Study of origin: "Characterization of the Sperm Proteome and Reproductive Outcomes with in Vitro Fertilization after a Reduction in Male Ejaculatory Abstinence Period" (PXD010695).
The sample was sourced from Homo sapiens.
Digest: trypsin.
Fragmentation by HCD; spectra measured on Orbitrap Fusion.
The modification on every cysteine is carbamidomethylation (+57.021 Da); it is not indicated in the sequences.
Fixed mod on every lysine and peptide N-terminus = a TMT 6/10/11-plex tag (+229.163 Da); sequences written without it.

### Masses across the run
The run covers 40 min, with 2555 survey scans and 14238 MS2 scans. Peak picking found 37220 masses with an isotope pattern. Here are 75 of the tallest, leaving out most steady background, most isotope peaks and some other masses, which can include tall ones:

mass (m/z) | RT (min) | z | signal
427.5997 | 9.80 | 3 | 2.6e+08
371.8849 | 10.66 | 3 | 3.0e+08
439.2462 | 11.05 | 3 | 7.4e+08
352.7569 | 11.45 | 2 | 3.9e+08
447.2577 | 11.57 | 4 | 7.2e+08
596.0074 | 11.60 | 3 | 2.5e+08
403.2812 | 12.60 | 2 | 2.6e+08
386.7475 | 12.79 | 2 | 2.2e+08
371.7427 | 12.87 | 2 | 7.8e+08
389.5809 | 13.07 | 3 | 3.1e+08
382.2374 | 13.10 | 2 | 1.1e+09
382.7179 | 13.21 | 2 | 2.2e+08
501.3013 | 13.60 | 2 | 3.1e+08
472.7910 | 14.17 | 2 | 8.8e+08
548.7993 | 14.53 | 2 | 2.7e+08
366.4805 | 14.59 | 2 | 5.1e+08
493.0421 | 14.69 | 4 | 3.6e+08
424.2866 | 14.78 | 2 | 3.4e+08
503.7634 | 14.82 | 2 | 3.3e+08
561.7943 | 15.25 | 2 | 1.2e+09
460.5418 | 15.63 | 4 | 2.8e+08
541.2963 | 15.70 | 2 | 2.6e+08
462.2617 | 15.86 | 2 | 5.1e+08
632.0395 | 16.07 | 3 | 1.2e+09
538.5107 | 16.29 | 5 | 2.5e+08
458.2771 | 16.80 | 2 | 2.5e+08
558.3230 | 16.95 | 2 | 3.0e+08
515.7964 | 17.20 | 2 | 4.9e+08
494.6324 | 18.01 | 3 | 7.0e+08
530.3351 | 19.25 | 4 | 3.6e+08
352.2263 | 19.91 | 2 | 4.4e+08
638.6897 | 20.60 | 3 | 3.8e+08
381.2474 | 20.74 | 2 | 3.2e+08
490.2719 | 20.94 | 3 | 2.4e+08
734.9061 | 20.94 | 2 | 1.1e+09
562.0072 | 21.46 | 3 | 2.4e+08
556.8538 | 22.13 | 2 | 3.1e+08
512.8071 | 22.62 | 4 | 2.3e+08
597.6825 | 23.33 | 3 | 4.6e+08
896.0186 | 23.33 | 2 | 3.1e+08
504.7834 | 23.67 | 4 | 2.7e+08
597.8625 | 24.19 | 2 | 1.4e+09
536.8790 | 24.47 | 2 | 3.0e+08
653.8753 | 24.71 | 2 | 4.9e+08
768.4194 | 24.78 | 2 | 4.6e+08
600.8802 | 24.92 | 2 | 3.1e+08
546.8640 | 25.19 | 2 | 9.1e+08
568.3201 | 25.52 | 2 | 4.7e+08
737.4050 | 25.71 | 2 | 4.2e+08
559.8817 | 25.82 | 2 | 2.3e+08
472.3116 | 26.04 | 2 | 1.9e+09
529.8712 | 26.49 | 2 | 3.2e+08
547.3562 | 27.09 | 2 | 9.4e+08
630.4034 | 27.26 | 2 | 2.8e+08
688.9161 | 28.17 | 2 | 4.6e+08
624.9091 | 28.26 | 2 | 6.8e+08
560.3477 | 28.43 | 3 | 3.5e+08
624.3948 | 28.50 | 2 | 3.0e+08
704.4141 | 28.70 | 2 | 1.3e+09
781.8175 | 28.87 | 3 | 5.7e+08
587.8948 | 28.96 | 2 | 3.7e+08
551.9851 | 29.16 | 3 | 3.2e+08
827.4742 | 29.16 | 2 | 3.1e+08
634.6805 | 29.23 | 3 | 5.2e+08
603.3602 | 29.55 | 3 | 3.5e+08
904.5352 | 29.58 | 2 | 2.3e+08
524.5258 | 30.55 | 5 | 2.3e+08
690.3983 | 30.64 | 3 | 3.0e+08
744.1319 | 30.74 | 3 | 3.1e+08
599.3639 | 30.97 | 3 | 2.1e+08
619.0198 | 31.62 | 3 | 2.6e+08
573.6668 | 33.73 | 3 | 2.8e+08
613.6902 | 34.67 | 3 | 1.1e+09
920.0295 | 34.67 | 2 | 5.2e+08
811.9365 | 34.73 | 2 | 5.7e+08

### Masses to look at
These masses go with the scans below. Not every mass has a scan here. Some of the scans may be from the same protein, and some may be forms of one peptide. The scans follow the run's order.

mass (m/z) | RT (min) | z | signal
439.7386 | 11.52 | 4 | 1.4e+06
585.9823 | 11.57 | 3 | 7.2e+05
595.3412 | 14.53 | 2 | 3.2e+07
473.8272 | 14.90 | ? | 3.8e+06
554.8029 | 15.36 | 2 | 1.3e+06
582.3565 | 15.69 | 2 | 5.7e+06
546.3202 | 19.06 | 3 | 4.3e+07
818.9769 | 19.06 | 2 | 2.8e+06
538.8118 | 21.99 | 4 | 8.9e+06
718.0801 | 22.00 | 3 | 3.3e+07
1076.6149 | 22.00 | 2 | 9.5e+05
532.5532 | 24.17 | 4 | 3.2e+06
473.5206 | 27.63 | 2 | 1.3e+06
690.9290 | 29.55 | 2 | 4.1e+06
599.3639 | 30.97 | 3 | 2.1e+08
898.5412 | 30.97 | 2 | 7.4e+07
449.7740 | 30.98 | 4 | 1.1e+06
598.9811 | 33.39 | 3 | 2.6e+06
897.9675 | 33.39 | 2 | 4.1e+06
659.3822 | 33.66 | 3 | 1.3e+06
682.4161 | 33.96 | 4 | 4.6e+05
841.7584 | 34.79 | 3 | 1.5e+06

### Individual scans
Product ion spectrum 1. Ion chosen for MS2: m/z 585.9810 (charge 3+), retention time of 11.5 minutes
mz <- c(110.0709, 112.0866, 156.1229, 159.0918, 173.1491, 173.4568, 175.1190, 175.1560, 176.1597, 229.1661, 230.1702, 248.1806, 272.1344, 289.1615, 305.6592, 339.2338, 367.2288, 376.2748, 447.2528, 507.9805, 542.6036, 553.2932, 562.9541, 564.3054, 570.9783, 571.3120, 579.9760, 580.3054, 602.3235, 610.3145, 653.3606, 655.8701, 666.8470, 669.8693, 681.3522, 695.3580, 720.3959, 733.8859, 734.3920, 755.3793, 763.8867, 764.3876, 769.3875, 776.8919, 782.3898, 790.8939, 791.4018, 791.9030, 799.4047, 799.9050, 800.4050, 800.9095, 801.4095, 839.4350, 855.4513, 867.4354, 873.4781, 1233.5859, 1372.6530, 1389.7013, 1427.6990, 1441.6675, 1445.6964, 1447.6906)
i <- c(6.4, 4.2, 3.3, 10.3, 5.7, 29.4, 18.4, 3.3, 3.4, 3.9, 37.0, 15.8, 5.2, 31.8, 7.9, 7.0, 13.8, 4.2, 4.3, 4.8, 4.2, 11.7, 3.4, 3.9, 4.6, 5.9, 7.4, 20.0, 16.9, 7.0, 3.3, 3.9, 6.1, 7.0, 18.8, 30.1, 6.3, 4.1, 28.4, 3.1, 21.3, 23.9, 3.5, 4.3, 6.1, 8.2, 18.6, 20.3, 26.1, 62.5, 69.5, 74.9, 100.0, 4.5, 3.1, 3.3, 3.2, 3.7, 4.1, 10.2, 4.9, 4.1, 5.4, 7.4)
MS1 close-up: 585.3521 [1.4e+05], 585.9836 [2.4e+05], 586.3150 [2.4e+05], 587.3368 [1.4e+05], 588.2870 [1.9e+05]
First choice: HGEGAWNKENR
Confidence in the match: high, 99%
From: Bisphosphoglycerate mutase (BPGM, P07738)
Identified fragments: immonium H 110.0709, immonium R-NH3 112.0866, immonium W 159.0918, y1 175.1190, cleaved tag 230.1702, y2-NH3 272.1344, y2 289.1615, b4++ 305.6592, a1 339.2338, b1 367.2288, b3 553.2932, prec-H2O+++ 579.9760, prec-NH3+++ 580.3054, y8++ 602.3235, b4 610.3145, a5 653.3606, y9++ 666.8470, b8++ 669.8693, b5 681.3522, y10++ 695.3580, b9++ 734.3920, a6 839.4350, b6 867.4354, y10 1389.7013

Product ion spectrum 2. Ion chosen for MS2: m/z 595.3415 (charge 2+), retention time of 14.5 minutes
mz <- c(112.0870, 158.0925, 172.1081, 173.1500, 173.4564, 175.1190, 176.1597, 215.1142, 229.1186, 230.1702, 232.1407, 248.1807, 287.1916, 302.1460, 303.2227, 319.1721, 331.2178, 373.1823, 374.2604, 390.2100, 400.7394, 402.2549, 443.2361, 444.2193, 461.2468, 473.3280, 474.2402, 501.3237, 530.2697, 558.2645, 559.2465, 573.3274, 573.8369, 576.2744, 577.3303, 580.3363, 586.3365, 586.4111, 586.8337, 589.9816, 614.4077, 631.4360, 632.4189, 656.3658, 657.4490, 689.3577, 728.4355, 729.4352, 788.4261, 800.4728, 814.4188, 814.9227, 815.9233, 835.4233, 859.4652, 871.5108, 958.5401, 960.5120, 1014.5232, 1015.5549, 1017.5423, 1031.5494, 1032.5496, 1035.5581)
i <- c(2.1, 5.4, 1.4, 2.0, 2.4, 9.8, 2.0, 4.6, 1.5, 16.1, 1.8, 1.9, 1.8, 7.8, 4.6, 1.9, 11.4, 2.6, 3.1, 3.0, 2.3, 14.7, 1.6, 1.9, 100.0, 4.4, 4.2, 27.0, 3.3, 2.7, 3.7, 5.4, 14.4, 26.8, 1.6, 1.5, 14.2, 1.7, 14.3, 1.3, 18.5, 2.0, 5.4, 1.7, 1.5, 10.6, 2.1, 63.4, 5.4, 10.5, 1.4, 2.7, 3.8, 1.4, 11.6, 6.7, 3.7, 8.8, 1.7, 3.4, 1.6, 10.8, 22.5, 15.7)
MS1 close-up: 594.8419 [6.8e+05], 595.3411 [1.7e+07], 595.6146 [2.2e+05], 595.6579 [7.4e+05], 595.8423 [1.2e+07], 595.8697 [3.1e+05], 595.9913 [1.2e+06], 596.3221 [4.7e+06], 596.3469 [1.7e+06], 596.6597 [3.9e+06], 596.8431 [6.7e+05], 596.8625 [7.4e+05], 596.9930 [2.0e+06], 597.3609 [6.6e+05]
First choice: TAVIN(+0.98)AASGR
Confidence in the match: high, 99%
From: Maltose/maltodextrin-binding periplasmic protein (malE, P0AEX9, Escherichia coli)
Identified fragments: immonium R-NH3 112.0870, y1-NH3 158.0925, y1 175.1190, y2-NH3 215.1142, internal IN(+0.98) 229.1186, cleaved tag 230.1702, y2 232.1407, y3-NH3 302.1460, a1 303.2227, y3 319.1721, b1 331.2178, y4-NH3 373.1823, a2 374.2604, y4 390.2100, b2 402.2549, y5-H2O 443.2361, y5-NH3 444.2193, y5 461.2468, a3 473.3280, b3 501.3237, y6-H2O 558.2645, y6-NH3 559.2465, y6 576.2744, prec-H2O++ 586.3365, a4 586.4111, prec-H2O++ isotope 586.8337, b4 614.4077, y7 689.3577, b5 729.4352, y8 788.4261, b6 800.4728, y9 859.4652, b7 871.5108, b8 958.5401, b9 1015.5549

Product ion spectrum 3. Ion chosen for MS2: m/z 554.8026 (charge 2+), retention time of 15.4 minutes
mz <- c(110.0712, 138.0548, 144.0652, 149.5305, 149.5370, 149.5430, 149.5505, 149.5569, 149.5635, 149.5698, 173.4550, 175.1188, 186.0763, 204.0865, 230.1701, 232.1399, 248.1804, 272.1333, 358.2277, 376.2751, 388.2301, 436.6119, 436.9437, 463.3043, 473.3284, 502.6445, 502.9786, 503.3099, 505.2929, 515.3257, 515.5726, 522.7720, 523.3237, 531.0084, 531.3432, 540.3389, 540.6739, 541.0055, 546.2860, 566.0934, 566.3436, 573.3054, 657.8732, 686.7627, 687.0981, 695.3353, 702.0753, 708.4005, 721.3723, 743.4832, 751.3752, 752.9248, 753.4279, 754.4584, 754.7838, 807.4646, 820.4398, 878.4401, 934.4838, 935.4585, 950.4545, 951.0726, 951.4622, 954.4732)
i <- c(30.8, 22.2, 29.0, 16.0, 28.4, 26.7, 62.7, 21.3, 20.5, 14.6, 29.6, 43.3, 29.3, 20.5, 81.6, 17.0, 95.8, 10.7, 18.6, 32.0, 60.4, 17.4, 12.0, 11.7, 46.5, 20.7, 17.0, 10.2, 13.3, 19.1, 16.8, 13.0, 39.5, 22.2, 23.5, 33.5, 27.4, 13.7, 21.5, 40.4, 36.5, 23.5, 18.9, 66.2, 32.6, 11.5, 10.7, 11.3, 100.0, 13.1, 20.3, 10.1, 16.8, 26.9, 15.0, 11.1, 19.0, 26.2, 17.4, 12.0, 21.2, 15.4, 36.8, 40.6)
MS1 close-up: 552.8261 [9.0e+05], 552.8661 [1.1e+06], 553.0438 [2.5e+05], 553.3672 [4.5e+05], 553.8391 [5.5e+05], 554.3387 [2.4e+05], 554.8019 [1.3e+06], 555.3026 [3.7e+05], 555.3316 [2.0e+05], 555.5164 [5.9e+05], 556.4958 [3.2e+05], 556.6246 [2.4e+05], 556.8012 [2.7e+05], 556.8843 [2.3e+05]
First choice: QFTDVNR
Confidence in the match: fairly high, 90%
From: Ubiquitin thioesterase OTU1 (YOD1, Q5VVQ6)
Identified fragments: y1 175.1188, cleaved tag 230.1701, y2-NH3 272.1333, b1 358.2277, y3 388.2301, b2 505.2929, prec-NH3++ 546.2860, b4 721.3723, y6 751.3752, b5 820.4398, b6 934.4838

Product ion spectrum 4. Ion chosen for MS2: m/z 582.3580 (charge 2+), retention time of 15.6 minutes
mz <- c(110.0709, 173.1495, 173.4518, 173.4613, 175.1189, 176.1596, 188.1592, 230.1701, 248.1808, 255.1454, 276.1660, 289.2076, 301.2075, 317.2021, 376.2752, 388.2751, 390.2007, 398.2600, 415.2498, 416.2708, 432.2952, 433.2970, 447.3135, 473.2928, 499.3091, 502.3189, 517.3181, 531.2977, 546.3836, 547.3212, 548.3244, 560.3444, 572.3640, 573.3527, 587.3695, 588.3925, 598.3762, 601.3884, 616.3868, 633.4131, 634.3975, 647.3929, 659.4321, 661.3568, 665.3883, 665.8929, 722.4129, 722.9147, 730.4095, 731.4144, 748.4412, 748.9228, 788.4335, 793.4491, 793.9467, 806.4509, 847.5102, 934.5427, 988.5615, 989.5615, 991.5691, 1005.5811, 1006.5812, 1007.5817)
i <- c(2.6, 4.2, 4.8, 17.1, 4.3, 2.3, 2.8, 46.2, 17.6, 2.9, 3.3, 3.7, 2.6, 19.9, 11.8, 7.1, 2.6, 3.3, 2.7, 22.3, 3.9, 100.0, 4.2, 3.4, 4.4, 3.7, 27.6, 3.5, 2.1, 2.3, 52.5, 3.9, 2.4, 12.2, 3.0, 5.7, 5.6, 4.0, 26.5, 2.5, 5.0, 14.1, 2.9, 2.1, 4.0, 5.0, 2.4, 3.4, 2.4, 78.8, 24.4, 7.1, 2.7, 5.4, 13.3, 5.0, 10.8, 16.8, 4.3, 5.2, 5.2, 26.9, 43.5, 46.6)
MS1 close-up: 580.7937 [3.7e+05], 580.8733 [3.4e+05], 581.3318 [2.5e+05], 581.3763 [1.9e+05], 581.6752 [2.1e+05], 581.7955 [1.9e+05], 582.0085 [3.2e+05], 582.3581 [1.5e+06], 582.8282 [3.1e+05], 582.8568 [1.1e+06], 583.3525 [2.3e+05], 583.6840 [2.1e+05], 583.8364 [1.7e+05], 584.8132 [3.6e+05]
First choice: SVTVN(+0.98)GK
Confidence in the match: high, 99%
From: DnaJ homolog subfamily B member 8 (DNAJB8, Q8NHS0)
Identified fragments: cleaved tag 230.1701, a1 289.2076, b1 317.2021, y1 376.2752, a2 388.2751, b2-H2O 398.2600, y6-H2O++ 415.2498, b2 416.2708, y2 433.2970, b3-H2O 499.3091, b3 517.3181, y3-NH3 531.2977, y3 548.3244, prec-H2O++ 573.3527, a4 588.3925, b4-H2O 598.3762, b4 616.3868, y4 647.3929, b5 731.4144, y5 748.4412, b6 788.4335, y6 847.5102

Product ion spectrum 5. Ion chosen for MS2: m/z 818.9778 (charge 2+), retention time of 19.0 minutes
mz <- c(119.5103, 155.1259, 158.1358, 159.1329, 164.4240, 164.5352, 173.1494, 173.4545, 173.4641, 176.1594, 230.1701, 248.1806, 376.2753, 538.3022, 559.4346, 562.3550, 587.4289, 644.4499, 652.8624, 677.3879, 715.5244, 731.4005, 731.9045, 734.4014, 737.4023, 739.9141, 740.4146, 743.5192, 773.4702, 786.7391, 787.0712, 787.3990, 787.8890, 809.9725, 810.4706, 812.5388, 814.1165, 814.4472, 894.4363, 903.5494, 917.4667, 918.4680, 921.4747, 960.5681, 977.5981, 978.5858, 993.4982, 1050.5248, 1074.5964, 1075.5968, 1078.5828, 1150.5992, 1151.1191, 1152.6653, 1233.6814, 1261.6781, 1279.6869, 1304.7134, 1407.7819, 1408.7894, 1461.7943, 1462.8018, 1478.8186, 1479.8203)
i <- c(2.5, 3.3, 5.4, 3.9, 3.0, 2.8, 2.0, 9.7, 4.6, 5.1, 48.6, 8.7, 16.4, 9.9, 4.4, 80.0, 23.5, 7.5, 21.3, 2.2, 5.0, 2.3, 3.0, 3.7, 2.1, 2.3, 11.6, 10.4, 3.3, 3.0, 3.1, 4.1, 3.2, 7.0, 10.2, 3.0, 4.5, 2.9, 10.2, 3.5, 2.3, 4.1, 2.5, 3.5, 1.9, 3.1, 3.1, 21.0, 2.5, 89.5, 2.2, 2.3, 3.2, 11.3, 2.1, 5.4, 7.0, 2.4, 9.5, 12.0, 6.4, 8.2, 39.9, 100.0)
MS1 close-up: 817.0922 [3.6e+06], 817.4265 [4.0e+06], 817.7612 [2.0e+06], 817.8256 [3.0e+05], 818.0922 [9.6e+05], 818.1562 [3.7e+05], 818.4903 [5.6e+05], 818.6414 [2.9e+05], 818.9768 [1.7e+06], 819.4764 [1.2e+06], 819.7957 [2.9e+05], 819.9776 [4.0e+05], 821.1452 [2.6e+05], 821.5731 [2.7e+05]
First choice: KGVCGDWK
Confidence in the match: high, 99%
From: Sulfotransferase 2B1 (SULT2B1, O00204)
Identified fragments: cleaved tag 230.1701, y1 376.2753, b6++ 538.3022, a1 559.4346, y2 562.3550, b1 587.4289, b2 644.4499, y3 677.3879, a3 715.5244, y4 734.4014, b3 743.5192, prec-H2O++ 809.9725, prec-NH3++ 810.4706, y5 894.4363, b4 903.5494, b5 960.5681, y6 993.4982, y7 1050.5248, b6 1075.5968, a7 1233.6814, b7 1261.6781

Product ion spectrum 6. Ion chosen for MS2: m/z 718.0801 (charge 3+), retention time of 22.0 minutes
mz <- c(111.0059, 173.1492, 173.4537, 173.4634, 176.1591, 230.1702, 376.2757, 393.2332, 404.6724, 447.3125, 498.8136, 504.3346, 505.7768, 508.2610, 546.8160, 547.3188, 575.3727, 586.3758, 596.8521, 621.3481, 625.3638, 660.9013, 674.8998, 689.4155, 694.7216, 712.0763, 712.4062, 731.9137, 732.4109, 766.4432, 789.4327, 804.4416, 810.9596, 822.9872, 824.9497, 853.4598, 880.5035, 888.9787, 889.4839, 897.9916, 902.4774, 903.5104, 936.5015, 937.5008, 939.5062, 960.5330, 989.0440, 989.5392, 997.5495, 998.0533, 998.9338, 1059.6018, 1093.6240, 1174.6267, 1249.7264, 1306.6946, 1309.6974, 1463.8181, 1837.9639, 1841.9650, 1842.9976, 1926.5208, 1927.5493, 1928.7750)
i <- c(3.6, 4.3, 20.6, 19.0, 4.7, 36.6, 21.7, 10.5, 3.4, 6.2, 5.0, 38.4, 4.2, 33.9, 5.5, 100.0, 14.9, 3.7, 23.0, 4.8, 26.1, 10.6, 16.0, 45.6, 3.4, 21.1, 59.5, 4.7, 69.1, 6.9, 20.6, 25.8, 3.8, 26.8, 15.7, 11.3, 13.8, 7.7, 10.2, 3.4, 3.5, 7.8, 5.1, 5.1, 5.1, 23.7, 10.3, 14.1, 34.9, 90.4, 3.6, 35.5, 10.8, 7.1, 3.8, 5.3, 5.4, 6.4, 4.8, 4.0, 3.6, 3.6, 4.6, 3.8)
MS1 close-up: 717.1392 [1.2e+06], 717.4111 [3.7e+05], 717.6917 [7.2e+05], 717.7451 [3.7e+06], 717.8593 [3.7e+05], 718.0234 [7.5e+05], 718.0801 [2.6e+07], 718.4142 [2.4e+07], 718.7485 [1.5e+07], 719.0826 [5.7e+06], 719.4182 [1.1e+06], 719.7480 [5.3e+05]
First choice: YDIKDVGVDNAGAK
Confidence in the match: high, 99%
From: Maltose/maltodextrin-binding periplasmic protein (malE, P0AEX9, Escherichia coli)
Identified fragments: cleaved tag 230.1702, y1 376.2757, b1 393.2332, y2 447.3125, y3 504.3346, b2 508.2610, b5++ 547.3188, y4 575.3727, internal DIK 586.3758, b6++ 596.8521, b3 621.3481, b7++ 625.3638, b8++ 674.8998, y5 689.4155, prec-H2O+++ 712.0763, prec-NH3+++ 712.4062, b9++ 732.4109, y11++ 766.4432, b10++ 789.4327, y6 804.4416, y12++ 822.9872, b11++ 824.9497, b12++ 853.4598, y13++ 880.5035, b13++ 888.9787, b13++ isotope 889.4839, y7 903.5104, y8 960.5330, y9 1059.6018, b5 1093.6240, y10 1174.6267, b7 1249.7264, b9 1463.8181

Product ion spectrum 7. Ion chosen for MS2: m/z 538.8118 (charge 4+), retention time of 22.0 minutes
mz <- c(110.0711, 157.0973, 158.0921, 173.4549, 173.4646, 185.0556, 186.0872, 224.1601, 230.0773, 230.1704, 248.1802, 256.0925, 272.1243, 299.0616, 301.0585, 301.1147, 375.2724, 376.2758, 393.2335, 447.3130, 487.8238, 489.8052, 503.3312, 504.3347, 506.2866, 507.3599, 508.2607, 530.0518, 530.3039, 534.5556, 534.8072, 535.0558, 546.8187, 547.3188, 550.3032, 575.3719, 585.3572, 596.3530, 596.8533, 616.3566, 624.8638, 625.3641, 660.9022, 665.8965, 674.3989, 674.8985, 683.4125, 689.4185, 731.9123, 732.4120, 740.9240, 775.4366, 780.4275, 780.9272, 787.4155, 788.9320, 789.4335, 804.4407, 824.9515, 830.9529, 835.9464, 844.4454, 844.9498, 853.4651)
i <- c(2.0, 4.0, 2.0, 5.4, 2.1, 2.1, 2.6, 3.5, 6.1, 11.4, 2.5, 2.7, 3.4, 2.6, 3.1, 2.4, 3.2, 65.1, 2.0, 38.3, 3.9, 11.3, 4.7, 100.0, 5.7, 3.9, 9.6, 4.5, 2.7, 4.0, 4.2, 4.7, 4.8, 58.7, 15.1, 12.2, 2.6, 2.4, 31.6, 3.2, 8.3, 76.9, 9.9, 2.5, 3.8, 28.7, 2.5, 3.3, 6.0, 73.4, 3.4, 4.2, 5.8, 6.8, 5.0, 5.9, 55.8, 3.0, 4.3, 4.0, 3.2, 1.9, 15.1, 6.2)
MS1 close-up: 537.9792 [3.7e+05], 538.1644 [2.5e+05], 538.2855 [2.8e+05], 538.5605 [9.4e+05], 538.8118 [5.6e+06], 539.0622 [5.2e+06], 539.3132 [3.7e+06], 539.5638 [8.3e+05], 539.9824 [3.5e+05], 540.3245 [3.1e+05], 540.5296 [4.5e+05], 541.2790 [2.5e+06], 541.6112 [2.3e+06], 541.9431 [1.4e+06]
Same neutral mass as scan 6, in a different charge state and at about the same time. Recurring here: scan 6's b11++, b12++, y1, y2, y3, y4, y5 and y6.
First choice: YDIKDVGVDNAGAK
Confidence in the match: high, 99%
From: Maltose/maltodextrin-binding periplasmic protein (malE, P0AEX9, Escherichia coli)
Identified fragments: internal VG 157.0973, internal NA-CO 158.0921, internal NA 186.0872, y2++ 224.1601, internal DN 230.0773, cleaved tag 230.1704, internal DVG 272.1243, internal DNA 301.1147, y1 376.2758, b1 393.2335, y2 447.3130, b4++ 489.8052, y3 504.3347, b2 508.2607, y9++ 530.3039, prec-NH3++++ 534.5556, prec-NH3++++ isotope 534.8072, prec-NH3++++ 2nd isotope 535.0558, b5++ 547.3188, y4 575.3719, b6++ 596.8533, b7-H2O++ 616.3566, b7++ 625.3641, b8-H2O++ 665.8965, b8++ 674.8985, y5 689.4185, b9++ 732.4120, b10-H2O++ 780.4275, b10-NH3++ 780.9272, y6-NH3 787.4155, b10++ 789.4335, y6 804.4407, b11++ 824.9515, b12-NH3++ 844.9498, b12++ 853.4651

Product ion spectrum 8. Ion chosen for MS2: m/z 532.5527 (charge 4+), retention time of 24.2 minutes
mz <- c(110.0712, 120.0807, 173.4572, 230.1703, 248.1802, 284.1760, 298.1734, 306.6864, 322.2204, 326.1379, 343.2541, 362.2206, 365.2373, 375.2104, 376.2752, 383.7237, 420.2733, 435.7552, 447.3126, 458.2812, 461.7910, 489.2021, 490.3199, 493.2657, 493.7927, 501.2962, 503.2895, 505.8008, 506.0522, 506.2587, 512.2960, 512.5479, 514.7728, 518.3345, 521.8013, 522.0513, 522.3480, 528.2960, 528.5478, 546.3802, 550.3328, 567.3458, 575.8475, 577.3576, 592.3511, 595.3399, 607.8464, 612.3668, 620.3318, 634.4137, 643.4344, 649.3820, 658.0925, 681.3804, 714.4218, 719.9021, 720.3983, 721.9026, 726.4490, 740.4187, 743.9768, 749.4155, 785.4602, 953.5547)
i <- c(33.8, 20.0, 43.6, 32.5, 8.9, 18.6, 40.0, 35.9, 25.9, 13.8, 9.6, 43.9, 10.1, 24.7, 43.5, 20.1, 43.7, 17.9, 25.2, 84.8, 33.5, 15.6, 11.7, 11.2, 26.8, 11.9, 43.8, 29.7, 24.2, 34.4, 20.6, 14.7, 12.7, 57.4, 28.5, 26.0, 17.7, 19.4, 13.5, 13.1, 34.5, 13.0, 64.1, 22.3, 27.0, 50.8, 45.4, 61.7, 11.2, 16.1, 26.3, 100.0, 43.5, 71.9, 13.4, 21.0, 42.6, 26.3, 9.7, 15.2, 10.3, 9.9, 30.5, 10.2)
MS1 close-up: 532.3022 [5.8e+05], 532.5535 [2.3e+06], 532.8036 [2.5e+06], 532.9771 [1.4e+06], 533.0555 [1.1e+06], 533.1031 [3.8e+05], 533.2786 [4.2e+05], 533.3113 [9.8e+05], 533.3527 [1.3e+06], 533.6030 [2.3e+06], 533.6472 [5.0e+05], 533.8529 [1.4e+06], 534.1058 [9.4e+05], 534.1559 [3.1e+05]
First choice: unassigned

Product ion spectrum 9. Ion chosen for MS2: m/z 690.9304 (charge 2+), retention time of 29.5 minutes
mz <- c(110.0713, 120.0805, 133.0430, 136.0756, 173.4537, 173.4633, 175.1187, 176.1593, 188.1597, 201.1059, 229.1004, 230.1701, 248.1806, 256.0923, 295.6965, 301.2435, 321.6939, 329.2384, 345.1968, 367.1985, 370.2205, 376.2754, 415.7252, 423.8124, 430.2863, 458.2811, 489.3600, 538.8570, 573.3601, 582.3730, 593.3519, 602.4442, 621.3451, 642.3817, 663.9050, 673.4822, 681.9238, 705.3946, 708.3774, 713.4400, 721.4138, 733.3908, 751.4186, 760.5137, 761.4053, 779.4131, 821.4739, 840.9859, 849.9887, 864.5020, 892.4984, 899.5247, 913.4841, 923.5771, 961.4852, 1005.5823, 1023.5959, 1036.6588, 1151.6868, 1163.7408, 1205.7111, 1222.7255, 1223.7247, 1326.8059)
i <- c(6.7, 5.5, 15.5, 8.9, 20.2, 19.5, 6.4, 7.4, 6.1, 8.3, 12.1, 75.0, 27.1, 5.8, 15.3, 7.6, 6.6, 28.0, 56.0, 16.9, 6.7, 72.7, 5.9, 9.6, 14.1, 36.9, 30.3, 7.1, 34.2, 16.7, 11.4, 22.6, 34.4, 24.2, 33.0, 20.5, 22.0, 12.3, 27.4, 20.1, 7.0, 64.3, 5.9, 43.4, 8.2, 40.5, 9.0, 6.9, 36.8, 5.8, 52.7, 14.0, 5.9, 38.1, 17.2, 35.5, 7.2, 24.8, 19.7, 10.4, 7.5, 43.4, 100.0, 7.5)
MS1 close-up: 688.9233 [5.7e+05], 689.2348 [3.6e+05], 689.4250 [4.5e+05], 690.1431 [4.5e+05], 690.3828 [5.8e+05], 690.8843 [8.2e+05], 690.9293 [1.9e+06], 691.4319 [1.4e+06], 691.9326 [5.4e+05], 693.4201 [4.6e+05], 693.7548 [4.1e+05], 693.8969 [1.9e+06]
First choice: DLYSALIK
Confidence in the match: high, 99%
From: CAAX prenyl protease 1 homolog (ZMPSTE24, O75844)
Identified fragments: immonium Y 136.0756, cleaved tag 230.1701, b1 345.1968, y1 376.2754, a2 430.2863, b2 458.2811, y2 489.3600, a3 593.3519, y3 602.4442, b3 621.3451, y4 673.4822, prec-H2O++ 681.9238, b4 708.3774, a5 751.4186, y5 760.5137, b5-H2O 761.4053, b5 779.4131, a6 864.5020, b6 892.4984, y6 923.5771, b7 1005.5823, y7 1036.6588
Probable co-eluting peptide: VPFCPMVGSEVYSTEIKK, 4+, precursor 690.38. Ions: b3 573.3601, b4 733.3908, b6 961.4852, y6 1163.7408, y7 1326.8059

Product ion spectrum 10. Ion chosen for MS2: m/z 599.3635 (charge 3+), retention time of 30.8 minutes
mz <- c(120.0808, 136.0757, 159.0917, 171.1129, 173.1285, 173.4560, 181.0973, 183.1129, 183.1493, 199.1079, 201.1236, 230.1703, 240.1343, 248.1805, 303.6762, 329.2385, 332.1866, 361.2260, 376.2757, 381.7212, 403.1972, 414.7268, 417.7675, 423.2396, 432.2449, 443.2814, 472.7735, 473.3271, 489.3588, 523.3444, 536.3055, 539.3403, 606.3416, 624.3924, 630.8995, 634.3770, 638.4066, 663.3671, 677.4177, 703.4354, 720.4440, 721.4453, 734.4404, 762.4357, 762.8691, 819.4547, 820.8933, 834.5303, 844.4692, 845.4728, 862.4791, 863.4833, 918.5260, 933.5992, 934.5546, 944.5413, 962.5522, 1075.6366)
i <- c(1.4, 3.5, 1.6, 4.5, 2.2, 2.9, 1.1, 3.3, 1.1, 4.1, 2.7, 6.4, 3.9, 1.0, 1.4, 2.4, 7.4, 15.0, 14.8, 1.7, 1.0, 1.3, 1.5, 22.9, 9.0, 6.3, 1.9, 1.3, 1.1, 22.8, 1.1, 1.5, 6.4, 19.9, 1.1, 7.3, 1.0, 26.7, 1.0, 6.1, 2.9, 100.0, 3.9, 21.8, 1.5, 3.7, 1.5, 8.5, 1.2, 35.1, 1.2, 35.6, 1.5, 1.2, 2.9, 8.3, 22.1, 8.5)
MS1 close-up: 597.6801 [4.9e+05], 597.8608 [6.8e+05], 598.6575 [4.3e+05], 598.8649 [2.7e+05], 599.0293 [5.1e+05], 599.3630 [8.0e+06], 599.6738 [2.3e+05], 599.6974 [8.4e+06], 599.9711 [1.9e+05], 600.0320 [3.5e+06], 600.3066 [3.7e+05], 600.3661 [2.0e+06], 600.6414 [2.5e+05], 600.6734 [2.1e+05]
First choice: VNYGVTVLPTFK
Confidence in the match: high, 99%
From: Maltose/maltodextrin-binding periplasmic protein (malE, P0AEX9, Escherichia coli)
Identified fragments: immonium F 120.0808, immonium Y 136.0757, internal PT-CO 171.1129, internal VT-CO 173.1285, internal PT-H2O 181.0973, internal VT-H2O 183.1129, internal PT 199.1079, internal VT 201.1236, cleaved tag 230.1703, b1 329.2385, y4++ 361.2260, y1 376.2757, y5++ 417.7675, b2 443.2814, y2 523.3444, b3 606.3416, y3 624.3924, b4 663.3671, y4-H2O 703.4354, y4 721.4453, a5 734.4404, b5 762.4357, y5 834.5303, b6-H2O 845.4728, b6 863.4833, y6 933.5992, a7 934.5546, b7-H2O 944.5413, b7 962.5522, b8 1075.6366

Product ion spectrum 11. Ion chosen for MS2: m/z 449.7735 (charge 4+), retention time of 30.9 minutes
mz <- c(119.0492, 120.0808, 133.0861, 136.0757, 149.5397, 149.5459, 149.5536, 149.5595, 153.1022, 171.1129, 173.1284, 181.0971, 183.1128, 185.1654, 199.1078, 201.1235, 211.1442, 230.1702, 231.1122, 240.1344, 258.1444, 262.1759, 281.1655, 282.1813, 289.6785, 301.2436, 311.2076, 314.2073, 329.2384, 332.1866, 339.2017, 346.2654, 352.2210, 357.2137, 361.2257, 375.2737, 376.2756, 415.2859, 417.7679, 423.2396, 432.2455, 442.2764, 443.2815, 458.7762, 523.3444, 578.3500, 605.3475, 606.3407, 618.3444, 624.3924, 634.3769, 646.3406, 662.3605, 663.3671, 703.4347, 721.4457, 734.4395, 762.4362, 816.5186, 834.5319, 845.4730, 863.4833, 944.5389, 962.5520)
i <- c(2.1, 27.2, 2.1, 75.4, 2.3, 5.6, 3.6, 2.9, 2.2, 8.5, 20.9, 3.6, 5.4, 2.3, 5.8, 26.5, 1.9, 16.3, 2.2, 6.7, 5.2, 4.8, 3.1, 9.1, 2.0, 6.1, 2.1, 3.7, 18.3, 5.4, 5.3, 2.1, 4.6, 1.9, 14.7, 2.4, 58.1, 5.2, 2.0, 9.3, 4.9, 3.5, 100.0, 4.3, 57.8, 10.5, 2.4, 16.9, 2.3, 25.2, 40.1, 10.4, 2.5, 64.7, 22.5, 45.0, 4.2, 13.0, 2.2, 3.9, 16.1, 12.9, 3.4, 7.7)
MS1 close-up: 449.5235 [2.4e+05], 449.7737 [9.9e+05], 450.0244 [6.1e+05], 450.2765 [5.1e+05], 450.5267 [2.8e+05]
Same neutral mass as scan 10, at another charge and at about the same time. The peaks in common include scan 10's b7, y1, y2, y3, y4, y4++, y5 and y5++.
First choice: VNYGVTVLPTFK
Confidence in the match: high, 99%
From: Maltose/maltodextrin-binding periplasmic protein (malE, P0AEX9, Escherichia coli)
Identified fragments: immonium F 120.0808, immonium Y 136.0757, internal PT-CO 171.1129, internal VT-CO 173.1284, internal PT-H2O 181.0971, internal VT-H2O 183.1128, internal PT 199.1078, internal VT 201.1235, internal LP 211.1442, cleaved tag 230.1702, internal GVT-H2O 240.1344, internal GVT 258.1444, y2++ 262.1759, a1 301.2436, internal TVL 314.2073, b1 329.2384, y4-H2O++ 352.2210, internal GVTV 357.2137, y4++ 361.2257, y1 376.2756, a2 415.2859, y5++ 417.7679, b2 443.2815, y2 523.3444, a3 578.3500, b3 606.3407, y3 624.3924, b4-NH3 646.3406, b4 663.3671, y4-H2O 703.4347, y4 721.4457, a5 734.4395, b5 762.4362, y5-H2O 816.5186, y5 834.5319, b6-H2O 845.4730, b6 863.4833, b7-H2O 944.5389, b7 962.5520

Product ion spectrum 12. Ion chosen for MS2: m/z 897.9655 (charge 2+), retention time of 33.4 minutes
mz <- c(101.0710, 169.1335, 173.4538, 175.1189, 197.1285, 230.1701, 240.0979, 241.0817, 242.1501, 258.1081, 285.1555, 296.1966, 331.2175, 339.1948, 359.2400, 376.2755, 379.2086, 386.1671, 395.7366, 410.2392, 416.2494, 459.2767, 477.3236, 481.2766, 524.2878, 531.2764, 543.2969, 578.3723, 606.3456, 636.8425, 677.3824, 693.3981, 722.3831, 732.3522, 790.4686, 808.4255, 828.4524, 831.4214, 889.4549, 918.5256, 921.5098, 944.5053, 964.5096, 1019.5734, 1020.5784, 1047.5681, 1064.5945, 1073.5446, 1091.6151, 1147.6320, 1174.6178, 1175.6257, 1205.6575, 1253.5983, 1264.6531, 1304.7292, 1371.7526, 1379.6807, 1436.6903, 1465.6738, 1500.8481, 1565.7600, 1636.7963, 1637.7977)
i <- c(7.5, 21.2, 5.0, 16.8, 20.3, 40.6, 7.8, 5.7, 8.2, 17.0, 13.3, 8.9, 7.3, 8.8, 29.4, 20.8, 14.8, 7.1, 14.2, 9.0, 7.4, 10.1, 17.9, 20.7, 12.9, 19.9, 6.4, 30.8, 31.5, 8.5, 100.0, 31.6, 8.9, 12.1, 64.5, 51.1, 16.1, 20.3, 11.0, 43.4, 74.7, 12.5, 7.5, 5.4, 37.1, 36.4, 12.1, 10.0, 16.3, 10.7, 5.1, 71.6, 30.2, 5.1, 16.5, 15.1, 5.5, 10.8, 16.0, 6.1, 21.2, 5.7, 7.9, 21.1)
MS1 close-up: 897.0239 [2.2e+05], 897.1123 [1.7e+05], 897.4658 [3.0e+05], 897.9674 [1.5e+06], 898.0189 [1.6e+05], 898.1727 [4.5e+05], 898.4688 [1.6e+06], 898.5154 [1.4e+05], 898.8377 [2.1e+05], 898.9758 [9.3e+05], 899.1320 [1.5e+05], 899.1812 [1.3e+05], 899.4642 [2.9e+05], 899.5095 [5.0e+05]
First choice: WDSNVIETFDIAR
Confidence in the match: high, 99%
From: START domain-containing protein 10 (STARD10, Q9Y365)
Identified fragments: y1 175.1189, cleaved tag 230.1701, y3 359.2400, b1 416.2494, b2 531.2764, y6 722.3831, b4 732.3522, b5 831.4214, prec-NH3++ 889.4549, b6 944.5053, y8 964.5096, b7 1073.5446, y11 1264.6531, y12 1379.6807, b10 1436.6903

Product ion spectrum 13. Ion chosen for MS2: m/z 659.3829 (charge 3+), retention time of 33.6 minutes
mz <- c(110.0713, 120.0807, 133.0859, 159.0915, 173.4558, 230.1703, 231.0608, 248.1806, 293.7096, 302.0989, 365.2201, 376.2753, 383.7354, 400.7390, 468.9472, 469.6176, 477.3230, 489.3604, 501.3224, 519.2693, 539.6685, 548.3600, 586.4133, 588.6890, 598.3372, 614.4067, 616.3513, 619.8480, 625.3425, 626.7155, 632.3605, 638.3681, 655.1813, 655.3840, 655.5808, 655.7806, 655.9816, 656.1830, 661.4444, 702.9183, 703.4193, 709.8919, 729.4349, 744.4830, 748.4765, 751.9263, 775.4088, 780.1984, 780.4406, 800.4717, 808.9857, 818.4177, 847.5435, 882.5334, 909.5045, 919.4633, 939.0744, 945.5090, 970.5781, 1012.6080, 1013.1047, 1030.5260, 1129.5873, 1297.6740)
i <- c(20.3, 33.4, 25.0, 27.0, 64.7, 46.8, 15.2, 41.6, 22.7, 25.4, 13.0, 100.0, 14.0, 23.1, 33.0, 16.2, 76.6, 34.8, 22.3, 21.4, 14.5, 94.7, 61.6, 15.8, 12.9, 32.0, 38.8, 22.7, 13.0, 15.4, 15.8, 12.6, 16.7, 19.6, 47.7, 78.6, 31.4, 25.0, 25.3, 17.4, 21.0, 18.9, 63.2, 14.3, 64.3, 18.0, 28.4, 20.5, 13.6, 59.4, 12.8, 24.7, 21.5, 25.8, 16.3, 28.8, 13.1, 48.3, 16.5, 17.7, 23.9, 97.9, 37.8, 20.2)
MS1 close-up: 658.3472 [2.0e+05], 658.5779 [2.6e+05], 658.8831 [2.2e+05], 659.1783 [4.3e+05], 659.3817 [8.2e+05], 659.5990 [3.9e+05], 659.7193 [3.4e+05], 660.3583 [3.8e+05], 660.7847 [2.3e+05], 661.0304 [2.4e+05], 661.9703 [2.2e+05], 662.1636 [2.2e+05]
First choice: GVETIAN(+0.98)DVVSLATK
Confidence in the match: fairly high, 95%
From: Dihydrolipoyllysine-residue acetyltransferase component of pyruvate dehydrogenase complex, mitochondrial (DLAT, P10515)
Identified fragments: cleaved tag 230.1703, internal AN(+0.98)D 302.0989, y1 376.2753, y2 477.3230, y3 548.3600, b4-H2O 598.3372, b4 616.3513, y4 661.4444, b5 729.4349, y5 748.4765, b6 800.4717, y6 847.5435, b8 1030.5260, b9 1129.5873, b11-H2O 1297.6740

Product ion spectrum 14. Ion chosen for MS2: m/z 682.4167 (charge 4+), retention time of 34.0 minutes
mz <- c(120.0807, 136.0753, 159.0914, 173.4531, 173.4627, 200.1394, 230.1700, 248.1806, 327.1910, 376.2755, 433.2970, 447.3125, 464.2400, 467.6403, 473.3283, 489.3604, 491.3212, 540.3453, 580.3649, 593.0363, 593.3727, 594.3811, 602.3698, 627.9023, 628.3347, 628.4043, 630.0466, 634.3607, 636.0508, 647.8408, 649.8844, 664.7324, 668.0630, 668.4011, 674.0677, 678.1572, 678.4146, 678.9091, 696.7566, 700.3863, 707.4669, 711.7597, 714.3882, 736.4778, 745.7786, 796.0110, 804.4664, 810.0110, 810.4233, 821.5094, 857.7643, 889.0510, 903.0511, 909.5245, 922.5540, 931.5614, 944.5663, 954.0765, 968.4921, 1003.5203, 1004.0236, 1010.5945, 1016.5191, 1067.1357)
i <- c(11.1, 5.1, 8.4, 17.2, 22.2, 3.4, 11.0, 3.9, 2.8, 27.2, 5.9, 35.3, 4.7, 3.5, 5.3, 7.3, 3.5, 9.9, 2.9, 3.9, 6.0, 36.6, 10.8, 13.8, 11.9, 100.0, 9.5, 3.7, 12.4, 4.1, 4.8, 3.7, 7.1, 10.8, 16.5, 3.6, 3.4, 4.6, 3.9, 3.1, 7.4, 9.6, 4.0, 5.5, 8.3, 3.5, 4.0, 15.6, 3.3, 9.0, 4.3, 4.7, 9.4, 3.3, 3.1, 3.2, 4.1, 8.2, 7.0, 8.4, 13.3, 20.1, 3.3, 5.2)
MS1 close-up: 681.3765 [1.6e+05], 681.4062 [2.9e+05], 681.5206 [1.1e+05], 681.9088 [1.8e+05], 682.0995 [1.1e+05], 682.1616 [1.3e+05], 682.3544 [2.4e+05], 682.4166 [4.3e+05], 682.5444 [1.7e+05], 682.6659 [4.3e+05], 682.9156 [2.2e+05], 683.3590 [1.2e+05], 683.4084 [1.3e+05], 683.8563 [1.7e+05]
First choice: LKDKEVAFWTNLFAK
Confidence in the match: high, 99%
From: Liver carboxylesterase 1 (CES1, P23141)
Identified fragments: immonium F 120.0807, immonium W 159.0914, cleaved tag 230.1700, y1 376.2755, y2 447.3125, b6+++ 467.6403, b7+++ 491.3212, b8+++ 540.3453, y3 594.3811, b9+++ 602.3698, b10+++ 636.0508, b11+++ 674.0677, prec-NH3++++ 678.1572, y4 707.4669, b12+++ 711.7597, b7++ 736.4778, b8++ 810.0110, y5 821.5094, b9++ 903.0511, y6 922.5540, b10-H2O++ 944.5663, b11++ 1010.5945, b12++ 1067.1357

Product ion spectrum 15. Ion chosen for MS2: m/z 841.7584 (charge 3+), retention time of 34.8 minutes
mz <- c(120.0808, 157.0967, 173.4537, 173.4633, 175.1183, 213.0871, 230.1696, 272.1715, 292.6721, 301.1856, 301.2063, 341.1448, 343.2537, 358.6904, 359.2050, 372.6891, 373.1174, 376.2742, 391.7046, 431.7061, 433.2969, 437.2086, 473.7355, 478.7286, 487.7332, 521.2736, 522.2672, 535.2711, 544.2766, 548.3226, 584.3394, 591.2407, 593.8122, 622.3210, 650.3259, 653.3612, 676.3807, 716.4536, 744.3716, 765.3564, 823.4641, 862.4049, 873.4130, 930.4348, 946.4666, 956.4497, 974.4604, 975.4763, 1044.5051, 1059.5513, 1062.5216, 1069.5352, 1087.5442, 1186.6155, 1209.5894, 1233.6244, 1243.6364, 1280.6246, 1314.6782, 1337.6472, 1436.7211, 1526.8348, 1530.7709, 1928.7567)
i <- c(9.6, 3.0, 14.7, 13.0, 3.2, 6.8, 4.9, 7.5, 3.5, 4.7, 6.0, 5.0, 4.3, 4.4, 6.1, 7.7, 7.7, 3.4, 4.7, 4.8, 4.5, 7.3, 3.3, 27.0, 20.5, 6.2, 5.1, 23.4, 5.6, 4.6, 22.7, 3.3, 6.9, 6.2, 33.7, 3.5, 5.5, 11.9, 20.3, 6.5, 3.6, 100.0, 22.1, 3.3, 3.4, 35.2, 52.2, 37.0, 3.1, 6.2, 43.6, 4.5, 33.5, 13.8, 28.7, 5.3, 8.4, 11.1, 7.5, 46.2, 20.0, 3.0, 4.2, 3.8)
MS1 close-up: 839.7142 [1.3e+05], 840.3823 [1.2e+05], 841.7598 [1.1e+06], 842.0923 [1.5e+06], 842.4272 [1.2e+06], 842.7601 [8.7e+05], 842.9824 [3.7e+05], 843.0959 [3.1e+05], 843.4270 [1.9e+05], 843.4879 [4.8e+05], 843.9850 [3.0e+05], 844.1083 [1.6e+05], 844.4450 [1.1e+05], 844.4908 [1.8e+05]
First choice: APWCETIVGAFSLPDQYSPR
Confidence in the match: high, 99%
From: Sulfotransferase 2B1 (SULT2B1, O00204)
Identified fragments: immonium F 120.0808, internal VG 157.0967, y1 175.1183, internal PD 213.0871, cleaved tag 230.1696, y2 272.1715, b1 301.2063, internal PDQ 341.1448, y3 359.2050, y7++ 431.7061, y4 522.2672, b3 584.3394, internal PDQYS 591.2407, y5 650.3259, b4 744.3716, y6 765.3564, y7 862.4049, b5 873.4130, a6 946.4666, b6-H2O 956.4497, b6 974.4604, y9-H2O 1044.5051, a7 1059.5513, y9 1062.5216, b7-H2O 1069.5352, b7 1087.5442, b8 1186.6155, y10 1209.5894, b9 1243.6364, y11 1280.6246, b10 1314.6782, y12 1337.6472, y13 1436.7211, b12-H2O 1530.7709

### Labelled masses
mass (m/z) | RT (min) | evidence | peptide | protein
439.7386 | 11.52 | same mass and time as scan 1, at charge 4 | HGEGAWNKENR | BPGM
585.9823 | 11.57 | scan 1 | HGEGAWNKENR | BPGM
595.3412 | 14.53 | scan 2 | TAVIN(+0.98)AASGR | malE
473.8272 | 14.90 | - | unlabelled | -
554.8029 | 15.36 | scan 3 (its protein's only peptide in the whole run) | QFTDVNR | YOD1 (rests on one peptide)
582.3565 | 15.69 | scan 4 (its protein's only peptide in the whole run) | SVTVN(+0.98)GK | DNAJB8 (rests on one peptide)
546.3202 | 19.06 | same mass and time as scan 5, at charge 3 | KGVCGDWK | SULT2B1
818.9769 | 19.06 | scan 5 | KGVCGDWK | SULT2B1
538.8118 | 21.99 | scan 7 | YDIKDVGVDNAGAK | malE
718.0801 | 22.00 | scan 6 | YDIKDVGVDNAGAK | malE
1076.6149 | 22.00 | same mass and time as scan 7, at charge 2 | YDIKDVGVDNAGAK | malE
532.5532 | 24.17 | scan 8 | unlabelled | -
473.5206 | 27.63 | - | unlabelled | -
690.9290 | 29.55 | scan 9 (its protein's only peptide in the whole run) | DLYSALIK | ZMPSTE24 (rests on one peptide)
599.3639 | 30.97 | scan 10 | VNYGVTVLPTFK | malE
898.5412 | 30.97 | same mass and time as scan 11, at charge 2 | VNYGVTVLPTFK | malE
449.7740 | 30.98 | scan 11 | VNYGVTVLPTFK | malE
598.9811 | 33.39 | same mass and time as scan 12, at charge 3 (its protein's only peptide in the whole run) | WDSNVIETFDIAR | STARD10 (rests on one peptide)
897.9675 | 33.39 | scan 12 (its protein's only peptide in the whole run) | WDSNVIETFDIAR | STARD10 (rests on one peptide)
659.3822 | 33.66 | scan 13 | GVETIAN(+0.98)DVVSLATK | DLAT
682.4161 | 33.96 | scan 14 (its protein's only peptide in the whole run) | LKDKEVAFWTNLFAK | CES1 (rests on one peptide)
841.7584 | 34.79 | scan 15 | APWCETIVGAFSLPDQYSPR | SULT2B1

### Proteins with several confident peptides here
- Scans 2, 6, 7, 10 and 11: 3 peptides of Maltose/maltodextrin-binding periplasmic protein (malE, P0AEX9, Escherichia coli). These scans cover residues 202-215, 266-277 and 371-380 of its 396 residues.
- Scans 5 and 15: 2 peptides of Sulfotransferase 2B1 (SULT2B1, O00204). These scans cover residues 101-120 and 275-282 of its 365 residues.